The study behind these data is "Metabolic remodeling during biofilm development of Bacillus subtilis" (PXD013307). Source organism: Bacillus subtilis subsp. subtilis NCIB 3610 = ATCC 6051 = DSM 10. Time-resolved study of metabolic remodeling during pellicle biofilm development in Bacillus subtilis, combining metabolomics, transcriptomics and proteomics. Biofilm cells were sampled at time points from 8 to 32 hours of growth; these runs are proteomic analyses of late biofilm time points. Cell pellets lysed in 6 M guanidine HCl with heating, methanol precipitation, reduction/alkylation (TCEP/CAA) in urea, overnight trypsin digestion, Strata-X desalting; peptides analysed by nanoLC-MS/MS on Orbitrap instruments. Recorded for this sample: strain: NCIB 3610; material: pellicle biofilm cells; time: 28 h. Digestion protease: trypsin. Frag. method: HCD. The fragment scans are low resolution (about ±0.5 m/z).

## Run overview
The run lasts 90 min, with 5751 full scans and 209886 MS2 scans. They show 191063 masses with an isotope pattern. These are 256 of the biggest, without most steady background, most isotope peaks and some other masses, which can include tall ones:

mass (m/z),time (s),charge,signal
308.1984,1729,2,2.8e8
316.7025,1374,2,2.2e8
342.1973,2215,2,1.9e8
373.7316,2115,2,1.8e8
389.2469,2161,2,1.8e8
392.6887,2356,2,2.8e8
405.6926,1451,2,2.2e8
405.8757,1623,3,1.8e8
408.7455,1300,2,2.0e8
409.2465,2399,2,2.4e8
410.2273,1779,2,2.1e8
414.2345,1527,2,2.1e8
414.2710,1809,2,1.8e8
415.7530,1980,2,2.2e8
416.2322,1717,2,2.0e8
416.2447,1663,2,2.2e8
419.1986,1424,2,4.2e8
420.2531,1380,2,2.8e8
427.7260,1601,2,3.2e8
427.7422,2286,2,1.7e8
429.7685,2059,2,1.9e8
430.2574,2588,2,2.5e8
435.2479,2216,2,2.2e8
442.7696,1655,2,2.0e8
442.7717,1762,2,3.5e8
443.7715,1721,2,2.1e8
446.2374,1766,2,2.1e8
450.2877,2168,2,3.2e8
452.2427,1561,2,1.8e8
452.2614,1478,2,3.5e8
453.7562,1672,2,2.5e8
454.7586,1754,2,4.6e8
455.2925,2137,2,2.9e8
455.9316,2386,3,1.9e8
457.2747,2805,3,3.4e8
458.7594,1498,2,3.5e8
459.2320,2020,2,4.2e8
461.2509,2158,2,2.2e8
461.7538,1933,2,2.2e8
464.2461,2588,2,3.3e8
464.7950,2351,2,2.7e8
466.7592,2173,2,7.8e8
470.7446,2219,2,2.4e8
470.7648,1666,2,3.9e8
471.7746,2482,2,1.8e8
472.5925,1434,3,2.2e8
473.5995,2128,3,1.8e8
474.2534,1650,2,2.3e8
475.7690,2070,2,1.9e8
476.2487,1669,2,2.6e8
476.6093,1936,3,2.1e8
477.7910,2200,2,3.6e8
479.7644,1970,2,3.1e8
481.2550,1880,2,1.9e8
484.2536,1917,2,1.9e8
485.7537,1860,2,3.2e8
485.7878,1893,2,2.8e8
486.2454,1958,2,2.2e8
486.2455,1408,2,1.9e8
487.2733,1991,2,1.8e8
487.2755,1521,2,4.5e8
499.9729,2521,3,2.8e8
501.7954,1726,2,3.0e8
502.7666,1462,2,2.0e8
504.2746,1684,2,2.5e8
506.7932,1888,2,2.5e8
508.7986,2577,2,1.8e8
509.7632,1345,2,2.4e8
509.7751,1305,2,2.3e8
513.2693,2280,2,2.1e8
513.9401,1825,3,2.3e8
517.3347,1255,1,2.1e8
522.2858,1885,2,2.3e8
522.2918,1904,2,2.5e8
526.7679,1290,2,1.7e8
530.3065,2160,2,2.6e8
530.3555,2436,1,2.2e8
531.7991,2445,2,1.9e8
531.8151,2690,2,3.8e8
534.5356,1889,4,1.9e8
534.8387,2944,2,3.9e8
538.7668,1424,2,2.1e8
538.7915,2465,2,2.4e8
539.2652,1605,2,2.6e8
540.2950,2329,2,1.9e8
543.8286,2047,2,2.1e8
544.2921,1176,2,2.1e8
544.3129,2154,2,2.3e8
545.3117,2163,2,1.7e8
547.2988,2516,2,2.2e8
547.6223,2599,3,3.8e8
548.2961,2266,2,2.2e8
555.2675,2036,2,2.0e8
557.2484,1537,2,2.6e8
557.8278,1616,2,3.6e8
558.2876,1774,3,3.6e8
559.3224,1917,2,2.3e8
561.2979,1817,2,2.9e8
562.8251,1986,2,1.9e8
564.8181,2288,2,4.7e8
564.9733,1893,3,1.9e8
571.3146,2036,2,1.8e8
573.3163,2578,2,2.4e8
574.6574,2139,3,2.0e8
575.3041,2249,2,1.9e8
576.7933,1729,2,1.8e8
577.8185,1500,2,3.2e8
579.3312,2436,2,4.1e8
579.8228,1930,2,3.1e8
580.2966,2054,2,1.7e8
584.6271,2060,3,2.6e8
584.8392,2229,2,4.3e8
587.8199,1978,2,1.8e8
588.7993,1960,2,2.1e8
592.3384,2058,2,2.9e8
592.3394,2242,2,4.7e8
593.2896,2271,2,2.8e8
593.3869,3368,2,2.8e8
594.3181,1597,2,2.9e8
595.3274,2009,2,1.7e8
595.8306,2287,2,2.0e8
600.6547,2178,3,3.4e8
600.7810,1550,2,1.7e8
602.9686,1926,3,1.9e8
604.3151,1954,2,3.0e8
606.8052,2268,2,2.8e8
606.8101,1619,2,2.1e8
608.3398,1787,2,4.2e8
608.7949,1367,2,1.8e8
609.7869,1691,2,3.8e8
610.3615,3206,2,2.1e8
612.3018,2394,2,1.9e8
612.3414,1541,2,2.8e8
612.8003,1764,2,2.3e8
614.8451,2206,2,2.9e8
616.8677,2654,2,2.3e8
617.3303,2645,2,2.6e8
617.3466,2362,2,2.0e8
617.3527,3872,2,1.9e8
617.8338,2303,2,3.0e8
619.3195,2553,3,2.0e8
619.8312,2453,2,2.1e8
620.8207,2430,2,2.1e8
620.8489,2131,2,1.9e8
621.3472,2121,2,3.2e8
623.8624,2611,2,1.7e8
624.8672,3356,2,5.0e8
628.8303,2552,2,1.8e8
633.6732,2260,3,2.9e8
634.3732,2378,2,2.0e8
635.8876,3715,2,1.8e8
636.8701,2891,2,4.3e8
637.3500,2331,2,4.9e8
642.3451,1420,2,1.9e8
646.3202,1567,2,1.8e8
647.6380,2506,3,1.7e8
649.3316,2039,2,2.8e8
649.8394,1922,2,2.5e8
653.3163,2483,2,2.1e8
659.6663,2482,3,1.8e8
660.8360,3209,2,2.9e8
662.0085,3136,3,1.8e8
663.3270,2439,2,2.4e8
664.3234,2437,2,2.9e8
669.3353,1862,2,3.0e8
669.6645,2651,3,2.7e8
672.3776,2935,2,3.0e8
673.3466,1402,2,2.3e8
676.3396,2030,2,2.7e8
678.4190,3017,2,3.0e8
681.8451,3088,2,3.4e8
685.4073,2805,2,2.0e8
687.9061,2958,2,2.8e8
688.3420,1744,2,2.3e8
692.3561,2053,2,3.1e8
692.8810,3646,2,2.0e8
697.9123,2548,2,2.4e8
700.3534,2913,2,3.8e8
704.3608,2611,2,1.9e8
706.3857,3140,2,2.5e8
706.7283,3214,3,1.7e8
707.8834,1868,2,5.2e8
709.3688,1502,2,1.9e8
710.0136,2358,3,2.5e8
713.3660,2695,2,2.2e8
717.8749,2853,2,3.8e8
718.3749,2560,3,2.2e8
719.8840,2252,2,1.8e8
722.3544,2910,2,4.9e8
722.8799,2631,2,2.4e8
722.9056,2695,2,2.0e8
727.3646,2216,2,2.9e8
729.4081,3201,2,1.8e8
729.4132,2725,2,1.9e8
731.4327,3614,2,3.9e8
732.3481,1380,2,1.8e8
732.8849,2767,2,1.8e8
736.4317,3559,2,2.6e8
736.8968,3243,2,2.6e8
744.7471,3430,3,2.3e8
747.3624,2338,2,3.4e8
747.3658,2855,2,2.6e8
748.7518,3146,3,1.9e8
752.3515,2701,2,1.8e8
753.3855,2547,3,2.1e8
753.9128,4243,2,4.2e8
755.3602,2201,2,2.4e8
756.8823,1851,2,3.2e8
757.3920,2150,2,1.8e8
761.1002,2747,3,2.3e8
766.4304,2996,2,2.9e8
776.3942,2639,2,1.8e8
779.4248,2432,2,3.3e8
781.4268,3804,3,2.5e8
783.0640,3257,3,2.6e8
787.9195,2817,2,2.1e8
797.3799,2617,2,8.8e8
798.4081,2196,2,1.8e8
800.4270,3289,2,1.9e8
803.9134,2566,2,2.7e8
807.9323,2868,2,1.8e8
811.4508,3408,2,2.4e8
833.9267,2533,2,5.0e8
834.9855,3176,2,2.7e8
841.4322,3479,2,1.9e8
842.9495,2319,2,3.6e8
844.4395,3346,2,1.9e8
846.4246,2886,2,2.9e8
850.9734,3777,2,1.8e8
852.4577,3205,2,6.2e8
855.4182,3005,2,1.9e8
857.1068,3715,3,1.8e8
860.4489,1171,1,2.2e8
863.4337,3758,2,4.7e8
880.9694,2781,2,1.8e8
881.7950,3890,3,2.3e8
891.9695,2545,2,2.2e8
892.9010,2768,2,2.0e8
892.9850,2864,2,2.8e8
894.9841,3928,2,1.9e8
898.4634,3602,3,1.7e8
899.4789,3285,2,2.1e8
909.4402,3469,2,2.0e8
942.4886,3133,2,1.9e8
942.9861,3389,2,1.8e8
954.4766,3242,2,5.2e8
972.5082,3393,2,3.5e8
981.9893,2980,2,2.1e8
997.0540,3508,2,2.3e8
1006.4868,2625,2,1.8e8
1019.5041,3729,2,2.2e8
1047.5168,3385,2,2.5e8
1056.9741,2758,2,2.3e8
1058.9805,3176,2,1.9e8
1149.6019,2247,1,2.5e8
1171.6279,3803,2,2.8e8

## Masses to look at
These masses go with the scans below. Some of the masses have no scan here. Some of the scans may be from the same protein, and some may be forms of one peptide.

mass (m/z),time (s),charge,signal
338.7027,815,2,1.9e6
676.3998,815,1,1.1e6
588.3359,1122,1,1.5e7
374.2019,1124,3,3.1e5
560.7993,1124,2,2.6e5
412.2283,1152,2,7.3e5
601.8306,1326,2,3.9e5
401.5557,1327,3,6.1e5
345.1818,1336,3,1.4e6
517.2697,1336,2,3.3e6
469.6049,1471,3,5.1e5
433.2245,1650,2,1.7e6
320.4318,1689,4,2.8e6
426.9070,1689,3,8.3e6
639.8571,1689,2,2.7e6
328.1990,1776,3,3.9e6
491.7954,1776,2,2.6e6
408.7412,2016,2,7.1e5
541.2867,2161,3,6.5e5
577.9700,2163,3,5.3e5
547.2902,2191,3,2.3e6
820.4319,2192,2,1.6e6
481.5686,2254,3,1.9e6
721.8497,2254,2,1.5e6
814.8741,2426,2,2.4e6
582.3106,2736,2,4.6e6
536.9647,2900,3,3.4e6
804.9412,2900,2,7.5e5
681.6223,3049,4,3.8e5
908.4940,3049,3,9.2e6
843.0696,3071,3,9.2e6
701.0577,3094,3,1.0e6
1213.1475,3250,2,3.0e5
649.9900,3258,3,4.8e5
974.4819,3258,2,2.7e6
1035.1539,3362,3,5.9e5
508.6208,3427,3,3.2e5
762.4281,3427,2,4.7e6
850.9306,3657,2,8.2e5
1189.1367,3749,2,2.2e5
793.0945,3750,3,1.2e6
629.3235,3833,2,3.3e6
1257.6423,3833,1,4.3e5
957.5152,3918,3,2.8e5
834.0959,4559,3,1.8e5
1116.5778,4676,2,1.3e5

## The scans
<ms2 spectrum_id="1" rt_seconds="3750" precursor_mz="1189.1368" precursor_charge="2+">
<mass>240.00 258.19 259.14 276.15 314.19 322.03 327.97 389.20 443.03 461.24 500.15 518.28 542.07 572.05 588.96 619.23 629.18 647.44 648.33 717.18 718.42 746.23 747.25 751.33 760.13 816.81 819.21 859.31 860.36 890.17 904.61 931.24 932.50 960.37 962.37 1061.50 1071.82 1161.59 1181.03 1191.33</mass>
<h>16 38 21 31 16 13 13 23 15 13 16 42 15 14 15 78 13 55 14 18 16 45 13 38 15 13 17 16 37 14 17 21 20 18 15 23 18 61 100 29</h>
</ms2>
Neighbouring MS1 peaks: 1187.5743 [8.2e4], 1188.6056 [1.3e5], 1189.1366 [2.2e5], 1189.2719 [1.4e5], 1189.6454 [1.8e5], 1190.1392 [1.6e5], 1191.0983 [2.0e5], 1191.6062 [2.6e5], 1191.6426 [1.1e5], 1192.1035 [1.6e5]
Peak annotations:
276.15	y2
389.20	y3
518.28	y4
647.44	y5
746.23	y6
859.31	y7
960.37	y8
314.19	b3
717.18	b6
931.24	b8
500.15	y4-H2O
629.18	y5-H2O
240.00	b2-NH3
572.05	b5-NH3
588.96	b11 2+ or b5
1181.03	precursor-NH3 2+
648.33	y5 isotope
747.25	y6 isotope
Rank 1: KQGQFQTLSTGLQTLVEEIEK
P(correct): 0.99
Alternative assignments: n/a
Source protein: Coproporphyrinogen III oxidase (cgoX, P32397)

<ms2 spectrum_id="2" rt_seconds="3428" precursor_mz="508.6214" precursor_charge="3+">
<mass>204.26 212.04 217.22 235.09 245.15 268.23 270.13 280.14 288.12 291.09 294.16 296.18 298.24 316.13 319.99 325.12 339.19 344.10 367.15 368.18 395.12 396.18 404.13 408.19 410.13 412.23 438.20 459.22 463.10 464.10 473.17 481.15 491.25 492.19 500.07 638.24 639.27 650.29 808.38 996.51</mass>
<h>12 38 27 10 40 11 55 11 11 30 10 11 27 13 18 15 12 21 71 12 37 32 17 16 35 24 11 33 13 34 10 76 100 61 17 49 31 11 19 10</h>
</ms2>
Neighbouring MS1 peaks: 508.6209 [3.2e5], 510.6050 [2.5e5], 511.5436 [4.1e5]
Peak annotations:
291.09	y3
404.13	y4
491.25	y5
638.24	y6
808.38	y8
996.51	y10
473.17	y5-H2O
Rank 1: IAPFVSTGLFSLSGK
P(correct): 0.99
Alternative assignments: n/a
Source protein: Coproporphyrinogen III oxidase (cgoX, P32397)

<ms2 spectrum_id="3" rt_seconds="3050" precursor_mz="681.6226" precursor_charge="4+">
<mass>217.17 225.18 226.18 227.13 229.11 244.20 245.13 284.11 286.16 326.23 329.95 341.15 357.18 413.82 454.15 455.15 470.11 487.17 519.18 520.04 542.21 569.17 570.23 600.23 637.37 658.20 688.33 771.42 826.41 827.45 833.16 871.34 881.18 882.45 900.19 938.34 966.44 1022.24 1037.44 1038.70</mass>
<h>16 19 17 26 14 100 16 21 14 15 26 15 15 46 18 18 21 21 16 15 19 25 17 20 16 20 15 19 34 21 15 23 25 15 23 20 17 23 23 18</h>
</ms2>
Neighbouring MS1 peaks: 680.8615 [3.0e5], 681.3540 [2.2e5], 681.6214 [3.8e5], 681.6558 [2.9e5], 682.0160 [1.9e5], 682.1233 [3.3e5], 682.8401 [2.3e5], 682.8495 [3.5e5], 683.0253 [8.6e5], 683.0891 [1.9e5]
Peak annotations:
487.17	y5
244.20	y5 2+
600.23	y6
826.41	y8
413.82	y8 2+
329.95	b3
542.21	b5
771.42	b14 2+
470.11	y5-NH3 or y9 2+
827.45	y8 isotope
Rank 1: SEIVISAVKPEQYPEGGLPEIALAGR
P(correct): 0.90
Alternative assignments: n/a
Source protein: Probable GTP-binding protein EngB (engB, P38424)

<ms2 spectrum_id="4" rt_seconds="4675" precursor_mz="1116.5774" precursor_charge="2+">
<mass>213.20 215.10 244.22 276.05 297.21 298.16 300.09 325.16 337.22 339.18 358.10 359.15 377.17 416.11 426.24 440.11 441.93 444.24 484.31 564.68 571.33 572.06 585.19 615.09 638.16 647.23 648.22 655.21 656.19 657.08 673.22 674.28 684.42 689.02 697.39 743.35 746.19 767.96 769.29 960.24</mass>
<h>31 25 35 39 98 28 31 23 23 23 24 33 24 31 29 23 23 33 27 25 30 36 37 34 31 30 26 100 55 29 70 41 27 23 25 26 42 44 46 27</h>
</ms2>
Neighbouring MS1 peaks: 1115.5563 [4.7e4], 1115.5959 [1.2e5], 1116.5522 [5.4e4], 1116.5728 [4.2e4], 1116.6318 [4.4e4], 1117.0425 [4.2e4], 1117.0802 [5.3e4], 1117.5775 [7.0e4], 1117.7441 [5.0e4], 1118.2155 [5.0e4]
Against scan 1, the neutral mass is about 145.12 Da lighter. Recurring here: that scan's y2, y5, y6 and y8. Moved by the same mass: scan 1's b6 to 572.06 (b5 here).
Peak annotations:
276.05	y2
647.23	y5
746.19	y6
960.24	y8
297.21	b3
444.24	b4
572.06	b5
673.22	b6
426.24	b4-H2O
655.21	b6-H2O
769.29	b7-NH3
656.19	b6-H2O isotope
674.28	b6 isotope
Rank 1: [Gln->pyro-Glu]-QGQFQTLSTGLQTLVEEIEK
P(correct): 0.90
Alternative assignments: n/a
Source protein: Coproporphyrinogen III oxidase (cgoX, P32397)

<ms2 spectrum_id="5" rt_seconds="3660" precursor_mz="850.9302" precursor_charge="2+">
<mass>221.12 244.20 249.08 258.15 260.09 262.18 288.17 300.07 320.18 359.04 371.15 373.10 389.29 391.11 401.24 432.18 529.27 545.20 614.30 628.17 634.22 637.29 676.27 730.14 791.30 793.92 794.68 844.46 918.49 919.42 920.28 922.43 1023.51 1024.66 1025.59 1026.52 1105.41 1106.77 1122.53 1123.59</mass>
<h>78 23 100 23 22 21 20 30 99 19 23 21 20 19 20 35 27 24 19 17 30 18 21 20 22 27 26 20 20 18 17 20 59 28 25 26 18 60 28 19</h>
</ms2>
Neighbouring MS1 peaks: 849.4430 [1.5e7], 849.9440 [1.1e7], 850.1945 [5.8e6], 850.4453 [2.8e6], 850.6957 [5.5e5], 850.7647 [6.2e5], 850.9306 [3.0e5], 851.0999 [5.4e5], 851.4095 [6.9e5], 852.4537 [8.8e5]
Peak annotations:
288.17	y2
401.24	y3
529.27	y4
628.17	y5
1106.77	y9
391.11	b4-H2O
Rank 1: [Gln->pyro-Glu]-QLPSDASEDFVQILR
P(correct): 0.90
Alternative assignments: n/a
Source protein: PTS system fructose-specific EIIB component (levE, P26380)

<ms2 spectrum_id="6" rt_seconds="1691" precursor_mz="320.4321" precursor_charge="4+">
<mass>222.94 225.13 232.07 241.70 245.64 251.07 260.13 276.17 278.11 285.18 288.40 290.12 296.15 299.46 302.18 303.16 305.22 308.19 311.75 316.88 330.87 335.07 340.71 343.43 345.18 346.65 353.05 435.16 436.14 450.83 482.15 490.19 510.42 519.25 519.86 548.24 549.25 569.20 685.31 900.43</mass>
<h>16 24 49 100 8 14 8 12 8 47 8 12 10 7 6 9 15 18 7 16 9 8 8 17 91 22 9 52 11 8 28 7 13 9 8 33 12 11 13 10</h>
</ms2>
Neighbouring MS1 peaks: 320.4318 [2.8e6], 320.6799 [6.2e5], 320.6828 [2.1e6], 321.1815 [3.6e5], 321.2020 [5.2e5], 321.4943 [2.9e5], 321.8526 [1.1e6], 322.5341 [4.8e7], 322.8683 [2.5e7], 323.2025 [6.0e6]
Peak annotations:
435.16	y3
548.24	y4
685.31	y5
343.43	y5 2+
900.43	y7
450.83	y7 2+
519.25	y8 2+
346.65	y8 3+
510.42	y8-H2O 2+
436.14	y3 isotope
549.25	y4 isotope
Rank 1: AGIHSQHLLFR
P(correct): 0.95
Alternative assignments: n/a
Source protein: Uncharacterized HTH-type transcriptional regulator YkoM (ykoM, O34949)

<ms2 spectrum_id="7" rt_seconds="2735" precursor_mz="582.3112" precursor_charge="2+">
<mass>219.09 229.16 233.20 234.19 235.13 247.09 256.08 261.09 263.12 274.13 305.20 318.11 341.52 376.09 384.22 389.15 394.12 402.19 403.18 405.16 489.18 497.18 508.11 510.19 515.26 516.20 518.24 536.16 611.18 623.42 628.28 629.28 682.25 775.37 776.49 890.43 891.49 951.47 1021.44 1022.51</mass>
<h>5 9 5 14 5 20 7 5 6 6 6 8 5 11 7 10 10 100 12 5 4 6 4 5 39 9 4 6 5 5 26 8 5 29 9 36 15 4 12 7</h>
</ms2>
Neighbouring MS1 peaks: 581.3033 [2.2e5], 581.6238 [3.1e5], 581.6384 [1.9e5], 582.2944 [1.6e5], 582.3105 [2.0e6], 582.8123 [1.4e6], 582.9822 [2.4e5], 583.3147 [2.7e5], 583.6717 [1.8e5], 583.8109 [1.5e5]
Peak annotations:
234.19	y2
305.20	y3
402.19	y4
515.26	y5
628.28	y6
775.37	y7
890.43	y8
1021.44	y9
274.13	b3
389.15	b4
536.16	b5
384.22	y4-H2O
497.18	y5-H2O
256.08	b3-H2O
518.24	b5-H2O
508.11	a5
403.18	y4 isotope
516.20	y5 isotope
629.28	y6 isotope
776.49	y7 isotope
891.49	y8 isotope
1022.51	y9 isotope
Rank 1: AAMDFILPASK
P(correct): 0.99
Alternative assignments: n/a
Source protein: Coproporphyrinogen III oxidase (cgoX, P32397)

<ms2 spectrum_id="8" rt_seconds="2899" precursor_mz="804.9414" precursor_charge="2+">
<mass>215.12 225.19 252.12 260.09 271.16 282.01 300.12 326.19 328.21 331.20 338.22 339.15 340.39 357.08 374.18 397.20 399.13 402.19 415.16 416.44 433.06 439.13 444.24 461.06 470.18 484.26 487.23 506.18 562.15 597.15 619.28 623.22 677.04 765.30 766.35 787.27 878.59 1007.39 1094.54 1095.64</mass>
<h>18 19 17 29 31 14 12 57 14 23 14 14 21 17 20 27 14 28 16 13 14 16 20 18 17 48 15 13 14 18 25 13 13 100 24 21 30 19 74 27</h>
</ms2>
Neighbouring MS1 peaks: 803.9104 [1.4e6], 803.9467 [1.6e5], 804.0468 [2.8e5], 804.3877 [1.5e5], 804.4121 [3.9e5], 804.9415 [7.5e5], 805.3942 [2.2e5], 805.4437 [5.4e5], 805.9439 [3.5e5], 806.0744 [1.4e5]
Peak annotations:
260.09	y2
397.20	y3
484.26	y4
597.15	y5
765.30	y7
878.59	y8
1007.39	y9
1094.54	y10
271.16	b4
402.19	b5
374.18	a5
487.23	a6
766.35	y7 isotope
1095.64	y10 isotope
Rank 1: AAAGMLSELPAISHLK
P(correct): 0.99
Alternative assignments: n/a
Source protein: Coproporphyrinogen III oxidase (cgoX, P32397)

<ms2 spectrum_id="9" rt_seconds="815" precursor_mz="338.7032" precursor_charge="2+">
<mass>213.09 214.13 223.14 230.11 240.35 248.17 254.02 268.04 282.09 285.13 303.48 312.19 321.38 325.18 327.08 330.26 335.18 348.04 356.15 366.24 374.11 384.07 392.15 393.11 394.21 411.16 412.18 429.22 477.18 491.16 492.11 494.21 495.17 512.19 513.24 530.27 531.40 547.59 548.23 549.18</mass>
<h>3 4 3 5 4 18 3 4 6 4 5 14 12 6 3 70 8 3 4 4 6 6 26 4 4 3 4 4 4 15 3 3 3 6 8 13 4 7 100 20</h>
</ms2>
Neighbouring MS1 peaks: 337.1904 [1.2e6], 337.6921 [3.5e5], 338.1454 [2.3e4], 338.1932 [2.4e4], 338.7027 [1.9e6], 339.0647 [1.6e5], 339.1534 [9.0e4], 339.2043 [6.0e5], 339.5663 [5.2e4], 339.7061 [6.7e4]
Peak annotations:
248.17	y2
335.18	y3
392.15	y4
491.16	y5
548.23	y6
285.13	b3
429.22	b5
530.27	b6
230.11	y2-H2O
325.18	b4-NH3
412.18	b5-NH3
513.24	b6-NH3
393.11	y4 isotope
492.11	y5 isotope
531.40	b6 isotope
549.18	y6 isotope
Rank 1: KGVGSTK
P(correct): 0.99
Alternative assignments: n/a
Source protein: Large ribosomal subunit protein bL27 (rpmA, P05657)

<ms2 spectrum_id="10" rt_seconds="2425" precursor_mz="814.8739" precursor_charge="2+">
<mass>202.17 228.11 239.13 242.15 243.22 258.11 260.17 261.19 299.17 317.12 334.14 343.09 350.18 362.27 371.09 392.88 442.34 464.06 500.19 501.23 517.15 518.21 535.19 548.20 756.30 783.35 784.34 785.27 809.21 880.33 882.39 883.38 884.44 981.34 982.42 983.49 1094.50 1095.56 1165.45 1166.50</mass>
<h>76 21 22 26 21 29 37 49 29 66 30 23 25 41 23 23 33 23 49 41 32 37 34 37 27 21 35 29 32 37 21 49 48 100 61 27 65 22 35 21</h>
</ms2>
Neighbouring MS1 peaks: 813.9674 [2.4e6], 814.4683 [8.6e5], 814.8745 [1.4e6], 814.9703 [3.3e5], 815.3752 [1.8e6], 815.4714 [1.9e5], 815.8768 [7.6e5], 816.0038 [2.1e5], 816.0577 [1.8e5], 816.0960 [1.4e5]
Peak annotations:
261.19	y2
362.27	y3
548.20	y4
809.21	y6
880.33	y7
981.34	y8
1094.50	y9
1165.45	y10
202.17	b2
317.12	b3
464.06	b4
535.19	b5
299.17	b3-H2O
517.15	b5-H2O
518.21	b5-NH3
982.42	y8 isotope
1095.56	y9 isotope
1166.50	y10 isotope
Rank 1: NSDFAITAC[Carbamidomethyl]TWTNK
P(correct): 0.99
Alternative assignments: n/a
Source protein: Coproporphyrinogen III oxidase (cgoX, P32397)

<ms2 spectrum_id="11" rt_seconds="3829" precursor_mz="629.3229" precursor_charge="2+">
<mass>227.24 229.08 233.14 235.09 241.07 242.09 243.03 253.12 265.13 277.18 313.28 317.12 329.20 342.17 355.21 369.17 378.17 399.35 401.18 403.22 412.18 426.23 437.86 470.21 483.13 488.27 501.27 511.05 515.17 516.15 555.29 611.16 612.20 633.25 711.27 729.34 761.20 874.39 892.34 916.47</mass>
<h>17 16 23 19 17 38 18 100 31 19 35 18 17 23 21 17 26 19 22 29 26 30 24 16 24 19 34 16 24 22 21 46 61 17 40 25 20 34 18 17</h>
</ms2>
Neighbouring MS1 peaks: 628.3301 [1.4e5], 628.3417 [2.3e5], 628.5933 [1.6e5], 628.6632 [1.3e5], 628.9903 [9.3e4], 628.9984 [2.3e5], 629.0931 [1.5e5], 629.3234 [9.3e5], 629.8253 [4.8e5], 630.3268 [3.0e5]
Peak annotations:
253.12	y2
242.09	b3
329.20	b4
515.17	b6
729.34	b8
892.34	b9
235.09	y2-H2O
426.23	b5-H2O
711.27	b8-H2O
874.39	b9-H2O
Rank 1: AAVSDALTYLFS
P(correct): 0.99
Alternative assignments: n/a
Source protein: Coproporphyrinogen III oxidase (cgoX, P32397)

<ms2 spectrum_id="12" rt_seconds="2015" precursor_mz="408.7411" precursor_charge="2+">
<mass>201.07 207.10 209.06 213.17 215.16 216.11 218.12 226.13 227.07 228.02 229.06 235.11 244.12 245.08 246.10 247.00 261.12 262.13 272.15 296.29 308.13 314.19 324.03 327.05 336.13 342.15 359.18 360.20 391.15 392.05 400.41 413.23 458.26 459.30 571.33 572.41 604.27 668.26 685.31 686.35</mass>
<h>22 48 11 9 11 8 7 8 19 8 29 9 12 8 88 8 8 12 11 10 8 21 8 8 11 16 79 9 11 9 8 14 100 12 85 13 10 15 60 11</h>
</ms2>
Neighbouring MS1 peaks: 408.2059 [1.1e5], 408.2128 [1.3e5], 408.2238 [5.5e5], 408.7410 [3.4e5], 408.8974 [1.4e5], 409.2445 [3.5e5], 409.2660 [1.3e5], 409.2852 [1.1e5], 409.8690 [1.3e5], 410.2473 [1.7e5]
Peak annotations:
246.10	y2
458.26	y4
571.33	y5
685.31	y6
218.12	a2
229.06	b2-NH3 or y2-NH3
342.15	b3-NH3 or y3-NH3
359.18	y3 or b3
400.41	precursor-NH3 2+
459.30	y4 isotope
572.41	y5 isotope
686.35	y6 isotope
Rank 1: MNIVLAR
P(correct): 0.99
Alternative assignments: n/a
Source protein: PTS system fructose-specific EIIB component (levE, P26380)

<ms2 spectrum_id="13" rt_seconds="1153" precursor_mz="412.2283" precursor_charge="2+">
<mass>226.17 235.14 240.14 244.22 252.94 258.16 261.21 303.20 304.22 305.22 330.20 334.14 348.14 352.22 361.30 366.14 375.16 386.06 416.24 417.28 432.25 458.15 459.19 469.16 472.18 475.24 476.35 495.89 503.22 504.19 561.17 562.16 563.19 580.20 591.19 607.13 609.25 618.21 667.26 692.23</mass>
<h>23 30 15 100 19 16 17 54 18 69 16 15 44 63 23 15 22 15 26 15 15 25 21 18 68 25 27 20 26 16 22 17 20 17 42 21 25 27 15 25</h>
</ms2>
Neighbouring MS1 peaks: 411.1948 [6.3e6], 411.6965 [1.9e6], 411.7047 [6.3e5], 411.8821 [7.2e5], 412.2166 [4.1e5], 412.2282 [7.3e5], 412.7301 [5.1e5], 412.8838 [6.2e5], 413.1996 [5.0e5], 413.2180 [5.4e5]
Peak annotations:
244.22	y2
375.16	y3
472.18	y4
609.25	y5
305.22	y5 2+
352.22	b3
580.20	b5
334.14	b3-H2O
Rank 1: TLHPMPK
P(correct): 0.99
Alternative assignments: n/a
Source protein: Coproporphyrinogen III oxidase (cgoX, P32397)

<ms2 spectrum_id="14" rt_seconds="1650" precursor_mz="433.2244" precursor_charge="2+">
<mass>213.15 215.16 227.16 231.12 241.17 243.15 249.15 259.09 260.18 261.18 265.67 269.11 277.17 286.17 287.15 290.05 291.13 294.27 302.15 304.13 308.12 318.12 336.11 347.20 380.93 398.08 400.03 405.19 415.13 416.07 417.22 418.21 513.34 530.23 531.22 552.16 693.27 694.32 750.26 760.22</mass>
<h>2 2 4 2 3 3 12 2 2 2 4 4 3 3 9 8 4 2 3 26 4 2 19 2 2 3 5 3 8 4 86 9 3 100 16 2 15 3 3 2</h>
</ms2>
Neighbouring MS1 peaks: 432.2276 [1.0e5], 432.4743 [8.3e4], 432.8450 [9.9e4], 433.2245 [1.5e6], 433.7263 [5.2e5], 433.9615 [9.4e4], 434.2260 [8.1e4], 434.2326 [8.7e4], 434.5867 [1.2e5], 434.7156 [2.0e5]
Peak annotations:
304.13	y2
417.22	y3
530.23	y4
265.67	y4 2+
693.27	y5
347.20	y5 2+
750.26	y6
336.11	b3
286.17	y2-H2O
287.15	y2-NH3
513.34	y4-NH3
318.12	b3-H2O
308.12	a3
418.21	y3 isotope
531.22	y4 isotope
694.32	y5 isotope
Rank 1: DGYIIER
P(correct): 0.99
Alternative assignments: n/a
Source protein: Coproporphyrinogen III oxidase (cgoX, P32397)

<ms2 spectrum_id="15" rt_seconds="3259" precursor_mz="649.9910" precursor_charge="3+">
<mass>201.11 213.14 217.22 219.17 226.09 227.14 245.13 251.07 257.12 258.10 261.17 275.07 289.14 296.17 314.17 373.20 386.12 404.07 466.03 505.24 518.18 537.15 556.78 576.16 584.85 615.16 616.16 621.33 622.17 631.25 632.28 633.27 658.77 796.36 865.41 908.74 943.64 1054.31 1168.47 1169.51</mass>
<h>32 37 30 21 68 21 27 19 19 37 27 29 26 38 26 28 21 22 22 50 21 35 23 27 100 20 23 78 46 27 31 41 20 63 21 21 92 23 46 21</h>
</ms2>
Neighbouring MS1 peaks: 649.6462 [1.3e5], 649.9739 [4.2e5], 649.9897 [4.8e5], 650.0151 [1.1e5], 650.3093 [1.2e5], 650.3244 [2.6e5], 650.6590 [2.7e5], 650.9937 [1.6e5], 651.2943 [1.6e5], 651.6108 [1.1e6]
Peak annotations:
275.07	y2
404.07	y3
505.24	y4
796.36	y6
1168.47	y9
584.85	y9 2+
201.11	b2
314.17	b3
257.12	y2-H2O
258.10	y2-NH3
386.12	y3-H2O
865.41	y14-H2O 2+
296.17	b3-H2O
633.27	y5 or b6
658.77	y10 2+ or b11 2+
1169.51	y9 isotope
Rank 1: LSLMSTFPQFYQTEQK
P(correct): 0.99
Alternative assignments: n/a
Source protein: Coproporphyrinogen III oxidase (cgoX, P32397)

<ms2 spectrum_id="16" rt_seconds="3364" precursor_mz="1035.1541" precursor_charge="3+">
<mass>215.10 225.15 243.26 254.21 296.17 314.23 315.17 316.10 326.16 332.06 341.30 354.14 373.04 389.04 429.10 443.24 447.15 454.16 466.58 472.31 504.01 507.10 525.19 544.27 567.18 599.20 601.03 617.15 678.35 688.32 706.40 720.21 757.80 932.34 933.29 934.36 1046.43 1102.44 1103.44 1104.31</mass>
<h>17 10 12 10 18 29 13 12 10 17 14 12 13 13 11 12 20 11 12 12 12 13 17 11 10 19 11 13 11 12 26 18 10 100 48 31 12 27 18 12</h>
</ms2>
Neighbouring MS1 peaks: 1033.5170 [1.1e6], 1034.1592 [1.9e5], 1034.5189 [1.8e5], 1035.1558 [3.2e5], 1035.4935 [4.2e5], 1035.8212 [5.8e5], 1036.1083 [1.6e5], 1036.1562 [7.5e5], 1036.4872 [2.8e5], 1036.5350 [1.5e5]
Peak annotations:
332.06	y3
447.15	y4
720.21	y6
932.34	y8
1102.44	y10
472.31	b5
429.10	y4-H2O
296.17	b3-H2O
454.16	b5-H2O
525.19	b6-H2O
688.32	b7-H2O
314.23	b3 or y3-H2O
706.40	b7 or b14 2+
933.29	y8 isotope
1103.44	y10 isotope
Rank 1: EALASAYPGVYMTGASFEGVGIPDC[Carbamidomethyl]IDQGK
P(correct): 0.90
Alternative assignments: n/a
Source protein: Coproporphyrinogen III oxidase (cgoX, P32397)

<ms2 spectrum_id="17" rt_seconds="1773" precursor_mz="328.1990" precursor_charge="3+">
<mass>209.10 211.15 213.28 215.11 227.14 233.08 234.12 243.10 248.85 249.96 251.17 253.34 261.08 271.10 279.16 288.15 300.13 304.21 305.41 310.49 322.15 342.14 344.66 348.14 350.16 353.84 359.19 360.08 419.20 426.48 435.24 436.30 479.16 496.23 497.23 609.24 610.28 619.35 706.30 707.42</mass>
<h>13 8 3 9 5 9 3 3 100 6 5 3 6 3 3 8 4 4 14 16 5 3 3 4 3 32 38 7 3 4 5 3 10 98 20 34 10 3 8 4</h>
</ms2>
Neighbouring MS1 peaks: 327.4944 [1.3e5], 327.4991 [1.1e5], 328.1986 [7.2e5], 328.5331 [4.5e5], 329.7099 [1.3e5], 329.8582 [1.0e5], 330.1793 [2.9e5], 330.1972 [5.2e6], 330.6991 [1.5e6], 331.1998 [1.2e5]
Peak annotations:
288.15	y2
359.19	y3
496.23	y4
248.85	y4 2+
609.24	y5
305.41	y5 2+
706.30	y6
353.84	y6 2+
435.24	y7 2+
348.14	b6 2+
271.10	y2-NH3
342.14	y3-NH3
360.08	y3 isotope
497.23	y4 isotope
610.28	y5 isotope
707.42	y6 isotope
Rank 1: IYPIHALR
P(correct): 0.99
Alternative assignments: n/a
Source protein: Uncharacterized HTH-type transcriptional regulator YkoM (ykoM, O34949)

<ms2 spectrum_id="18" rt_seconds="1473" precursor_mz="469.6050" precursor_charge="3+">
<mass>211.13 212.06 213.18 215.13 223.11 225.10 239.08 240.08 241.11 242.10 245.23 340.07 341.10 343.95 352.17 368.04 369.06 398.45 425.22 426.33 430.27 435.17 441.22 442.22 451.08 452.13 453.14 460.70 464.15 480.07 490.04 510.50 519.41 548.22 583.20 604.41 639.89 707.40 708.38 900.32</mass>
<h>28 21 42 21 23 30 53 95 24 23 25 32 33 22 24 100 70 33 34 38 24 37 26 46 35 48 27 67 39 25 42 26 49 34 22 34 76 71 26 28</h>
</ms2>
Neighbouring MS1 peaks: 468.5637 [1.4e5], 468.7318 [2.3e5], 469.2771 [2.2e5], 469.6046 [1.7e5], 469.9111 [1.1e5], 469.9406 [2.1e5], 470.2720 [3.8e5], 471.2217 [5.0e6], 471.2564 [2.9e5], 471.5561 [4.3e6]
Compared with scan 6, this peptide measures about 128.09 Da heavier. The peaks in common include scan 6's y3, y4, y7, y7 2+ and y8 2+.
Peak annotations:
435.17	y3
548.22	y4
900.32	y7
451.08	y7 2+
519.41	y8 2+
604.41	y10 2+
639.89	y11 2+
430.27	b8 2+
239.08	b3-H2O
352.17	b4-H2O
Rank 1: KAGIHSQHLLFR
P(correct): 0.99
Alternative assignments: n/a
Source protein: Uncharacterized HTH-type transcriptional regulator YkoM (ykoM, O34949)

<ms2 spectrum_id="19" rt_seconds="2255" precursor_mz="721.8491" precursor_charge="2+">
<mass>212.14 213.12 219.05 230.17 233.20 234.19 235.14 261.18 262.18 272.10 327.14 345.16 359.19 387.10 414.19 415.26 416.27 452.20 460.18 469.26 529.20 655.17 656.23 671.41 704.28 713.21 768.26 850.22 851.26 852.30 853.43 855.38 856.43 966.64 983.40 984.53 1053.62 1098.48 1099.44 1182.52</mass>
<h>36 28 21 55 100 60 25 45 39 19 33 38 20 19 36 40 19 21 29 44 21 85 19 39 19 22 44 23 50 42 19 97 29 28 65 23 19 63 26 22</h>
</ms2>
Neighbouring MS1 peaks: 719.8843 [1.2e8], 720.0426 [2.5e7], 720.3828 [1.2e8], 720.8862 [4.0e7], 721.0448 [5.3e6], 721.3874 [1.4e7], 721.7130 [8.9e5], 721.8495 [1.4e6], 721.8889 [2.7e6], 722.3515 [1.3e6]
Peak annotations:
469.26	y3
655.17	y5
768.26	y6
855.38	y7
983.40	y8
1098.48	y9
671.41	y11 2+
230.17	b2
345.16	b3
460.18	b4
452.20	y3-NH3
212.14	b2-H2O
327.14	b3-H2O
656.23	y5 isotope
856.43	y7 isotope
984.53	y8 isotope
1099.44	y9 isotope
Rank 1: TKDDQSLGEFFR
P(correct): 0.99
Alternative assignments: n/a
Source protein: Coproporphyrinogen III oxidase (cgoX, P32397)

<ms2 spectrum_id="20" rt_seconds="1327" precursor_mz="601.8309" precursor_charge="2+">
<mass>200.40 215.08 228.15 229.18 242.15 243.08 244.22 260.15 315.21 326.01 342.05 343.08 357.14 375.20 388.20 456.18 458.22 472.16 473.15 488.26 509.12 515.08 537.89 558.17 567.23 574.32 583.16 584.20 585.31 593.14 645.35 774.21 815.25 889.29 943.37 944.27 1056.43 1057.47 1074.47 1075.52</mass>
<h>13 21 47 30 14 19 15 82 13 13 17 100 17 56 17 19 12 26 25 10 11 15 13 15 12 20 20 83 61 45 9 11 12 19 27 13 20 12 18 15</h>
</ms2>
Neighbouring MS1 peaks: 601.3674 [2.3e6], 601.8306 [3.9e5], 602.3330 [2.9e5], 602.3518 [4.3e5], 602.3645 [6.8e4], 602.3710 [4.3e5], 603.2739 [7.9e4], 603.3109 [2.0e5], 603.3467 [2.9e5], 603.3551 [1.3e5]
Peak annotations:
260.15	y2
388.20	y4
574.32	y5
645.35	y6
774.21	y7
889.29	y8
509.12	y9 2+
1074.47	y10
537.89	y10 2+
558.17	b5
315.21	b6 2+
815.25	b7
943.37	b9
472.16	b9 2+
1056.43	b10
242.15	y2-H2O
243.08	y2-NH3
593.14	precursor-H2O 2+
944.27	b9 isotope
1075.52	y10 isotope
Rank 1: KGKDEAWGAIK
P(correct): 0.99
Alternative assignments: n/a
Source protein: Probable GTP-binding protein EngB (engB, P38424)

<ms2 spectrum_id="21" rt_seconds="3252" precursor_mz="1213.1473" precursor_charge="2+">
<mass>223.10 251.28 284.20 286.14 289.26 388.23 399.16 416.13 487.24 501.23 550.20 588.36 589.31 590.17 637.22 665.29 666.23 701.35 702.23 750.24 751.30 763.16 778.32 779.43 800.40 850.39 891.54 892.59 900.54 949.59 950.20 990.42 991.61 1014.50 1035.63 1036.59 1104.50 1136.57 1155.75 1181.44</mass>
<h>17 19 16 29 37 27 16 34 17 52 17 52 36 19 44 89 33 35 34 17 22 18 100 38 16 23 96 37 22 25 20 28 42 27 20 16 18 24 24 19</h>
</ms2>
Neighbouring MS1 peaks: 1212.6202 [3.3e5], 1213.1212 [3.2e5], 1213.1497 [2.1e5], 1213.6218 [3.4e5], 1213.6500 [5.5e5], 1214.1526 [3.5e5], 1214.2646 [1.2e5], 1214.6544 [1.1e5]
Peak annotations:
289.26	y2
388.23	y3
501.23	y4
850.39	y7
1035.63	y9
1136.57	y10
949.59	y17 2+
1014.50	y18 2+
1155.75	y21 2+
286.14	b3
399.16	b4
665.29	b6
778.32	b7
891.54	b8
990.42	b9
1104.50	b10
666.23	b6 isotope
779.43	b7 isotope
892.59	b8 isotope
1036.59	y9 isotope
Rank 1: DLGLEHLLVNNATGQSYVLVNR
P(correct): 0.99
Alternative assignments: n/a
Source protein: Coproporphyrinogen III oxidase (cgoX, P32397)

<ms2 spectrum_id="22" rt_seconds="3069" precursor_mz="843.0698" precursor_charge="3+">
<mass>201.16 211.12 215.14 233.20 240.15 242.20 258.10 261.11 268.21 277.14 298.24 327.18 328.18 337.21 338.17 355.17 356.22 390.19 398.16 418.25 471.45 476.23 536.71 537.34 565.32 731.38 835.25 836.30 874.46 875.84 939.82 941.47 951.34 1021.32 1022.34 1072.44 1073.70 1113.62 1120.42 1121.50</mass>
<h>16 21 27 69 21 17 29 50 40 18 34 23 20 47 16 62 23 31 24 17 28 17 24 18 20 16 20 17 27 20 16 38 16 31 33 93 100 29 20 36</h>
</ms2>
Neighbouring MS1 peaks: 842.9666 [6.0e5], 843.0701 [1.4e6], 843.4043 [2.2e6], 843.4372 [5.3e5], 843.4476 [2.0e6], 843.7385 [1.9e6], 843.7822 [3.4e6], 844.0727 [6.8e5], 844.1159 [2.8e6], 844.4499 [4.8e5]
Peak annotations: none
Rank 1: none found

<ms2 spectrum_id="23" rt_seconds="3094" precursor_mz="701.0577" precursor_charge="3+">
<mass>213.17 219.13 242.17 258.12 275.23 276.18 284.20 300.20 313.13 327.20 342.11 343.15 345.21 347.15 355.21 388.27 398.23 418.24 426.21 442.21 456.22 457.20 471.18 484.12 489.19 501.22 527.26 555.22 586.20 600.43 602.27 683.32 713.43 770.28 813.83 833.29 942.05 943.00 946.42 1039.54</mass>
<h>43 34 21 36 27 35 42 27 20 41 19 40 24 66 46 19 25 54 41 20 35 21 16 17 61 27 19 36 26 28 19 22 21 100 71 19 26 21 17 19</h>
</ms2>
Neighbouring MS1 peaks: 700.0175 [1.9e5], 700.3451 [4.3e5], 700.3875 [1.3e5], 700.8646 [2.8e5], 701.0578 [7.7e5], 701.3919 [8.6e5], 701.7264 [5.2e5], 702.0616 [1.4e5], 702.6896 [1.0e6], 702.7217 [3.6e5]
Peak annotations:
275.23	y2
388.27	y3
501.22	y4
600.43	y5
713.43	y6
770.28	y13 2+
813.83	y14 2+
942.05	y17 2+
219.13	b2
345.21	b4-H2O
Rank 1: AFSGLSPDEQDQLIVLLKK
P(correct): 0.90
Alternative assignments: n/a
Source protein: Uncharacterized HTH-type transcriptional regulator YkoM (ykoM, O34949)

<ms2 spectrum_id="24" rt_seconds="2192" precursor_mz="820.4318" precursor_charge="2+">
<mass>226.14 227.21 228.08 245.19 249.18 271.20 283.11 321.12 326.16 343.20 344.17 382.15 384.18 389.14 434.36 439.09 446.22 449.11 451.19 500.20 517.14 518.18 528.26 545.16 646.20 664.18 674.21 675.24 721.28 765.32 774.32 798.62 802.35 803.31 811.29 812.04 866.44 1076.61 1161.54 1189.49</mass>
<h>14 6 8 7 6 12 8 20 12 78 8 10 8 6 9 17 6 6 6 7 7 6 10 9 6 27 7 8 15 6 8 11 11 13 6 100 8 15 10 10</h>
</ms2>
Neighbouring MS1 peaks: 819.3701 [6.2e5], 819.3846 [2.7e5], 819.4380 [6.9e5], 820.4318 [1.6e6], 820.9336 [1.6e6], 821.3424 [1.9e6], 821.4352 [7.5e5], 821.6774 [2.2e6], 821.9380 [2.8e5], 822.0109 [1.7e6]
Peak annotations:
451.19	y3
765.32	y7
866.44	y8
228.08	b2
343.20	b3
528.26	b5
675.24	b6
774.32	b7
1076.61	b11
1189.49	b12
321.12	y2-NH3
326.16	b3-NH3
382.15	b4-H2O
500.20	a5
1161.54	a12
811.29	precursor-H2O 2+
Rank 1: RADGQFVTGGSILYR
P(correct): 0.99
Alternative assignments: n/a
Source protein: Large ribosomal subunit protein bL27 (rpmA, P05657)

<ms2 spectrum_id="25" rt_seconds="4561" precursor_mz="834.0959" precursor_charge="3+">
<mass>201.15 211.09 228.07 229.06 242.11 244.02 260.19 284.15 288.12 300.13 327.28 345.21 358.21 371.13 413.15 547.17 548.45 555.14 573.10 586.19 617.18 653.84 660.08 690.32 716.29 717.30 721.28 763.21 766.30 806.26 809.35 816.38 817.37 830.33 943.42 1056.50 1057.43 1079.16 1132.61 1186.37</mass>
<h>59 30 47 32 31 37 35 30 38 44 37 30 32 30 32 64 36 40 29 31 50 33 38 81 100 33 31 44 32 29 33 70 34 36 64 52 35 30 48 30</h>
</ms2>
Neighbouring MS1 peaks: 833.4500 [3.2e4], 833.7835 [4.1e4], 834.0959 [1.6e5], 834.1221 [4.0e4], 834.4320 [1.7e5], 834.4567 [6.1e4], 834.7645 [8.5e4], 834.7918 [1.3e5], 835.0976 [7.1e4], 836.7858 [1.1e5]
Peak annotations:
260.19	y2
617.18	y5
716.29	y6
943.42	y8
1056.50	y9
1186.37	y21 2+
244.02	b3
573.10	b6
242.11	y2-H2O
555.14	b6-H2O
717.30	y6 isotope
1057.43	y9 isotope
Rank 1: AGDESIVDLSDNDIINIVLEDLK
P(correct): 0.90
Alternative assignments: n/a
Source protein: Coproporphyrinogen III oxidase (cgoX, P32397)

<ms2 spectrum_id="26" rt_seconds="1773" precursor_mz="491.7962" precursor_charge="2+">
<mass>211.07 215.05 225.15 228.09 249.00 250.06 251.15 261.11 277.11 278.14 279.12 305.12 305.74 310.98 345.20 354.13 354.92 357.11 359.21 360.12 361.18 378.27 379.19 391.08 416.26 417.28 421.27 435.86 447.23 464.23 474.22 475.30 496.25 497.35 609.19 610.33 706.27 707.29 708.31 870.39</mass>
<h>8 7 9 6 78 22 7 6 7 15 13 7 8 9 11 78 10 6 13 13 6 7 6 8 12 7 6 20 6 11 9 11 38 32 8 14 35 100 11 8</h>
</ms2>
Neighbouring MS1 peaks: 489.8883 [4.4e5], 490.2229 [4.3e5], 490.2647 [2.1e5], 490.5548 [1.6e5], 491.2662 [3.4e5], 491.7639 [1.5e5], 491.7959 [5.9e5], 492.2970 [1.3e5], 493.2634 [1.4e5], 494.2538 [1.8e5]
Same neutral mass as scan 17, at another charge and at about the same time. Shared peaks include scan 17's y3, y4, y5, y5 2+, y6 and y6 2+.
Peak annotations:
359.21	y3
496.25	y4
609.19	y5
305.12	y5 2+
706.27	y6
354.13	y6 2+
277.11	b2
357.11	b3-NH3
249.00	a2
Rank 1: IYPIHALR
P(correct): 0.90
Alternative assignments: n/a
Source protein: Uncharacterized HTH-type transcriptional regulator YkoM (ykoM, O34949)

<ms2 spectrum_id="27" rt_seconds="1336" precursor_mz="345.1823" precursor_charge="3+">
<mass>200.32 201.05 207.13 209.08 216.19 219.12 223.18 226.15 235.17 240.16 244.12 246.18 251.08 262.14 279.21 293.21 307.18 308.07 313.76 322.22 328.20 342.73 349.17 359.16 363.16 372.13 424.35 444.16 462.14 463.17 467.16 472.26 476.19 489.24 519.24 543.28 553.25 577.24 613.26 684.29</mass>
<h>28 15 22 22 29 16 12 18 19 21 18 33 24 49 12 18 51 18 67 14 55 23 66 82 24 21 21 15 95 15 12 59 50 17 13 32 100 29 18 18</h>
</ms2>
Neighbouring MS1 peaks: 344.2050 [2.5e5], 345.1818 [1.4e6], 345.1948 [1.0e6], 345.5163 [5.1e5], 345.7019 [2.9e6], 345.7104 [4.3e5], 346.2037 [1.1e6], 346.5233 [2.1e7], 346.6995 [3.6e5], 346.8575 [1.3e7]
Peak annotations:
262.14	y2
363.16	y3
476.19	y4
613.26	y5
307.18	y5 2+
684.29	y6
342.73	y6 2+
424.35	y7 2+
444.16	b8 2+
244.12	y2-H2O
322.22	a3
Rank 1: SVYAHLTDK
P(correct): 0.99
Alternative assignments: n/a
Source protein: Uncharacterized HTH-type transcriptional regulator YkoM (ykoM, O34949)

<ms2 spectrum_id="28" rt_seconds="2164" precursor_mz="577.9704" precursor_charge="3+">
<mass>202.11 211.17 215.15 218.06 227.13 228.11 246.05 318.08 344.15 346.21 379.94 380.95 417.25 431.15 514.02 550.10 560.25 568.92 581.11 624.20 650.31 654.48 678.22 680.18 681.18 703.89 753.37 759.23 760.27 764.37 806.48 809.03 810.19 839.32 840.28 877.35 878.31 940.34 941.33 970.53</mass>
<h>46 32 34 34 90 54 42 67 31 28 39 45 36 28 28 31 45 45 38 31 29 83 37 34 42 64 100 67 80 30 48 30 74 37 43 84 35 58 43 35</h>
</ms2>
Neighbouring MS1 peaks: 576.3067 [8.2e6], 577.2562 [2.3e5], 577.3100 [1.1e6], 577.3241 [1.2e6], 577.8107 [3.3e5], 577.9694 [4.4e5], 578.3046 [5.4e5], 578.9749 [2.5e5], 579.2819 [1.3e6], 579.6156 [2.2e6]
Peak annotations:
678.22	y5
806.48	y6
877.35	y7
654.48	y11 2+
703.89	y12 2+
753.37	y13 2+
810.19	y14 2+
227.13	b2
650.31	b12 2+
878.31	y7 isotope
Rank 1: IIVVSDDIAQDEMRK
P(correct): 0.99
Alternative assignments: n/a
Source protein: PTS system fructose-specific EIIB component (levE, P26380)

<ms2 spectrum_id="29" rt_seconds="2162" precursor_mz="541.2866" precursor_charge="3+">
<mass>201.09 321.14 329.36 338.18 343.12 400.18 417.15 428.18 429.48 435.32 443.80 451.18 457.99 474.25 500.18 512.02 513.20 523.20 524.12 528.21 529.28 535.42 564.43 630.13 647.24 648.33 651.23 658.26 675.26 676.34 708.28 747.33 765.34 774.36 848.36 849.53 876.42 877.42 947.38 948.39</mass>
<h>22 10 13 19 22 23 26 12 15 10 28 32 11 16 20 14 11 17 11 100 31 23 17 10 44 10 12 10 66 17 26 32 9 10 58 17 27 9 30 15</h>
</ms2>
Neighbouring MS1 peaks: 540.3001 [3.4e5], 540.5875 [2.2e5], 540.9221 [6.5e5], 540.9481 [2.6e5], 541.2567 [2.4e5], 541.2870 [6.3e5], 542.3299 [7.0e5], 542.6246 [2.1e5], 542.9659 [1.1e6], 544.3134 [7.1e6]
Against scan 24, the neutral mass is about 18.01 Da lighter. Shared peaks include scan 24's b3, b5, b6, b7, y3 and y7. Moved by the same mass: that scan's y8 to 848.36.
Peak annotations:
338.18	y2
451.18	y3
564.43	y4
651.23	y5
708.28	y6
765.34	y7
848.36	y8
947.38	y9
474.25	y9 2+
343.12	b3
400.18	b4
201.09	b4 2+
528.21	b5
675.26	b6
774.36	b7
429.48	b8 2+
457.99	b9 2+
321.14	y2-NH3
658.26	b6-NH3
500.18	a5
647.24	a6
535.42	precursor-H2O 3+
529.28	b5 isotope
676.34	b6 isotope
849.53	y8 isotope
948.39	y9 isotope
Rank 1: RADGQFVT[Dehydrated]GGSILYR
P(correct): 0.90
Alternative assignments: n/a
Source protein: Large ribosomal subunit protein bL27 (rpmA, P05657)

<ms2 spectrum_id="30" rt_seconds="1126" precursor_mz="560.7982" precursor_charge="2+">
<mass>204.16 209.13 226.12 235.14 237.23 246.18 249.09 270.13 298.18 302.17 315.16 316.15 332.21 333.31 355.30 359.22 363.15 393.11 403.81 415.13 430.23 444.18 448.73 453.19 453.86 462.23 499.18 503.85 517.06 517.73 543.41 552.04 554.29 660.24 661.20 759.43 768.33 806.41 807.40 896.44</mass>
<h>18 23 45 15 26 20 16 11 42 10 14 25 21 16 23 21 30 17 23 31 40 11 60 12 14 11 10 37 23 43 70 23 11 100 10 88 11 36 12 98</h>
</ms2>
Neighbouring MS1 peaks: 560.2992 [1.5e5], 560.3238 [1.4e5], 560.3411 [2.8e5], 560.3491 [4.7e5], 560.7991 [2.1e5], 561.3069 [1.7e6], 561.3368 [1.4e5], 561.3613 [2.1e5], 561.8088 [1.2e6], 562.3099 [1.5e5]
Peak annotations:
204.16	y2
430.23	y4
355.30	y7 2+
806.41	y8
403.81	y8 2+
315.16	b2
316.15	y3-NH3
554.29	y6-H2O
298.18	b2-NH3
552.04	precursor-H2O 2+
807.40	y8 isotope
Rank 1: KWPHAAPEGK
P(correct): 0.95
Alternative assignments: n/a
Source protein: Coproporphyrinogen III oxidase (cgoX, P32397)

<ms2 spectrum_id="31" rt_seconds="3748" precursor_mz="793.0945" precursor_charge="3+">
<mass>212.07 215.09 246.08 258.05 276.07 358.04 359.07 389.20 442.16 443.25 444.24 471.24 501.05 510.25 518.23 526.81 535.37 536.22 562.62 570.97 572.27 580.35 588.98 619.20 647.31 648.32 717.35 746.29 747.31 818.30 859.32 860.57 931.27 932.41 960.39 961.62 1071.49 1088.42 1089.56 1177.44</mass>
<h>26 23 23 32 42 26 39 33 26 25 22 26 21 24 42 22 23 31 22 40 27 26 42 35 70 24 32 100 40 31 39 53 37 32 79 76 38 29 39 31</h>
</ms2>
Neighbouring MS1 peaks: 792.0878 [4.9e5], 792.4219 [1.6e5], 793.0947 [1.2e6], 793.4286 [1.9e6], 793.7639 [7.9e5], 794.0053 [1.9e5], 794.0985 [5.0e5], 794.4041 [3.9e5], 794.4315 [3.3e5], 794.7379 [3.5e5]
Same neutral mass as scan 1, in a different charge state and at about the same time. Recurring here: scan 1's b8, y2, y3, y4, y5, y6, y7 and y8.
Peak annotations:
276.07	y2
389.20	y3
518.23	y4
647.31	y5
746.29	y6
859.32	y7
960.39	y8
1088.42	y9
442.16	b4
717.35	b6
359.07	b6 2+
818.30	b7
931.27	b8
510.25	b9 2+
588.98	b11 2+
572.27	b5-NH3
648.32	y5 isotope
747.31	y6 isotope
Rank 1: KQGQFQTLSTGLQTLVEEIEK
P(correct): 0.99
Alternative assignments: n/a
Source protein: Coproporphyrinogen III oxidase (cgoX, P32397)

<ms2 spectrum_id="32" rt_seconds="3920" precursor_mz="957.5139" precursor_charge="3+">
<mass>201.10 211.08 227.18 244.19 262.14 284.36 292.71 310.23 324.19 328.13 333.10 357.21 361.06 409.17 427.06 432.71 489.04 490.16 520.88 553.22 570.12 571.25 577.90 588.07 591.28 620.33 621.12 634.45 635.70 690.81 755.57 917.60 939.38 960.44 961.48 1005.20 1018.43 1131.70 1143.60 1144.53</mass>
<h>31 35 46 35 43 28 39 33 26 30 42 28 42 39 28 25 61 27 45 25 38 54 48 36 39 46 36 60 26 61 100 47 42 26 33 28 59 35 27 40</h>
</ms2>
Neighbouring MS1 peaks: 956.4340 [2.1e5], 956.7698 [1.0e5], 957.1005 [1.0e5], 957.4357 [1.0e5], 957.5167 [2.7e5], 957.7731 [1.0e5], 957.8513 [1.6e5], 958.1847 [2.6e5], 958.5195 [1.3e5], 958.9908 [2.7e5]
Peak annotations:
262.14	y2
1144.53	y21 2+
292.71	b5 2+
520.88	b9 2+
577.90	b10 2+
634.45	b11 2+
690.81	b12 2+
755.57	b13 2+
960.44	b17 2+
357.21	b6 2+ or y3-H2O
Rank 1: RRVGDEVVENLIEPLLSGIYAGDIDK
P(correct): 0.90
Alternative assignments: n/a
Source protein: Coproporphyrinogen III oxidase (cgoX, P32397)

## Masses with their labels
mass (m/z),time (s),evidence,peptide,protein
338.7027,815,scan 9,KGVGSTK,rpmA
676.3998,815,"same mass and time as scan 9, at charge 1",KGVGSTK,rpmA
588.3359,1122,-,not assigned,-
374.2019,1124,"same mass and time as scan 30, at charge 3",KWPHAAPEGK,cgoX
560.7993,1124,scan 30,KWPHAAPEGK,cgoX
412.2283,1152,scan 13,TLHPMPK,cgoX
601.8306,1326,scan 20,KGKDEAWGAIK,engB
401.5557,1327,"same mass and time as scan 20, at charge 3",KGKDEAWGAIK,engB
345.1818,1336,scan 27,SVYAHLTDK,ykoM
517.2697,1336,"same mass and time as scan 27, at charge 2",SVYAHLTDK,ykoM
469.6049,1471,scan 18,KAGIHSQHLLFR,ykoM
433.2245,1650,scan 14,DGYIIER,cgoX
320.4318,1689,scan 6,AGIHSQHLLFR,ykoM
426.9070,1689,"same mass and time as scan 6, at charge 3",AGIHSQHLLFR,ykoM
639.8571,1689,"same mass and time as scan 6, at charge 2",AGIHSQHLLFR,ykoM
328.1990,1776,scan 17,IYPIHALR,ykoM
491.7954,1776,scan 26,IYPIHALR,ykoM
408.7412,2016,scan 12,MNIVLAR,levE
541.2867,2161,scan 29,RADGQFVT[Dehydrated]GGSILYR,rpmA
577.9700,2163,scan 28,IIVVSDDIAQDEMRK,levE
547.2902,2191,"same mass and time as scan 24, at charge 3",RADGQFVTGGSILYR,rpmA
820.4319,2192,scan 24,RADGQFVTGGSILYR,rpmA
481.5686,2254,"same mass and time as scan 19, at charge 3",TKDDQSLGEFFR,cgoX
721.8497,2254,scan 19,TKDDQSLGEFFR,cgoX
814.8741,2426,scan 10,NSDFAITAC[Carbamidomethyl]TWTNK,cgoX
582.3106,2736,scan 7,AAMDFILPASK,cgoX
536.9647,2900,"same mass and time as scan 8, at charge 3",AAAGMLSELPAISHLK,cgoX
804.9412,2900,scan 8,AAAGMLSELPAISHLK,cgoX
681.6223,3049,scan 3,SEIVISAVKPEQYPEGGLPEIALAGR,engB
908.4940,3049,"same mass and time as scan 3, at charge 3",SEIVISAVKPEQYPEGGLPEIALAGR,engB
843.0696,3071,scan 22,not assigned,-
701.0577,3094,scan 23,AFSGLSPDEQDQLIVLLKK,ykoM
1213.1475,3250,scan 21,DLGLEHLLVNNATGQSYVLVNR,cgoX
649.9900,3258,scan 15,LSLMSTFPQFYQTEQK,cgoX
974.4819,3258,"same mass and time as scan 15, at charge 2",LSLMSTFPQFYQTEQK,cgoX
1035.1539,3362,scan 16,EALASAYPGVYMTGASFEGVGIPDC[Carbamidomethyl]IDQGK,cgoX
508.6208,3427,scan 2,IAPFVSTGLFSLSGK,cgoX
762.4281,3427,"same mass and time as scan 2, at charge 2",IAPFVSTGLFSLSGK,cgoX
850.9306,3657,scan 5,[Gln->pyro-Glu]-QLPSDASEDFVQILR,levE
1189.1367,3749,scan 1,KQGQFQTLSTGLQTLVEEIEK,cgoX
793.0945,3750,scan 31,KQGQFQTLSTGLQTLVEEIEK,cgoX
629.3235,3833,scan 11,AAVSDALTYLFS,cgoX
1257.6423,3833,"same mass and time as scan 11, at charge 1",AAVSDALTYLFS,cgoX
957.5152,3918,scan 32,RRVGDEVVENLIEPLLSGIYAGDIDK,cgoX
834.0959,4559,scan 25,AGDESIVDLSDNDIINIVLEDLK,cgoX
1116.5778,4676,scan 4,[Gln->pyro-Glu]-QGQFQTLSTGLQTLVEEIEK,cgoX

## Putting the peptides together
- Scans 1, 2, 4, 7, 8, 10, 11, 13, 14, 15, 16, 19, 21, 25, 30, 31 and 32: 16 peptides of Coproporphyrinogen III oxidase (cgoX, P32397). These scans cover residues 56-62, 80-108, 118-132, 135-199, 223-243, 289-304, 337-360, 370-392 and 429-470 of its 470 residues.
- Scans 3 and 20: 2 peptides of Probable GTP-binding protein EngB (engB, P38424). These scans cover residues 6-31 and 180-190 of its 195 residues.
- Scans 5, 12 and 28: 3 peptides of PTS system fructose-specific EIIB component (levE, P26380). These scans cover residues 2-8, 31-45 and 145-159 of its 163 residues.
- Scans 6, 17, 18, 23, 26 and 27: 5 peptides of Uncharacterized HTH-type transcriptional regulator YkoM (ykoM, O34949). These scans cover residues 98-106, 114-121 and 125-154 of its 154 residues.
- Scans 9, 24 and 29: 2 peptides of Large ribosomal subunit protein bL27 (rpmA, P05657). These scans cover residues 13-19 and 33-47 of its 94 residues.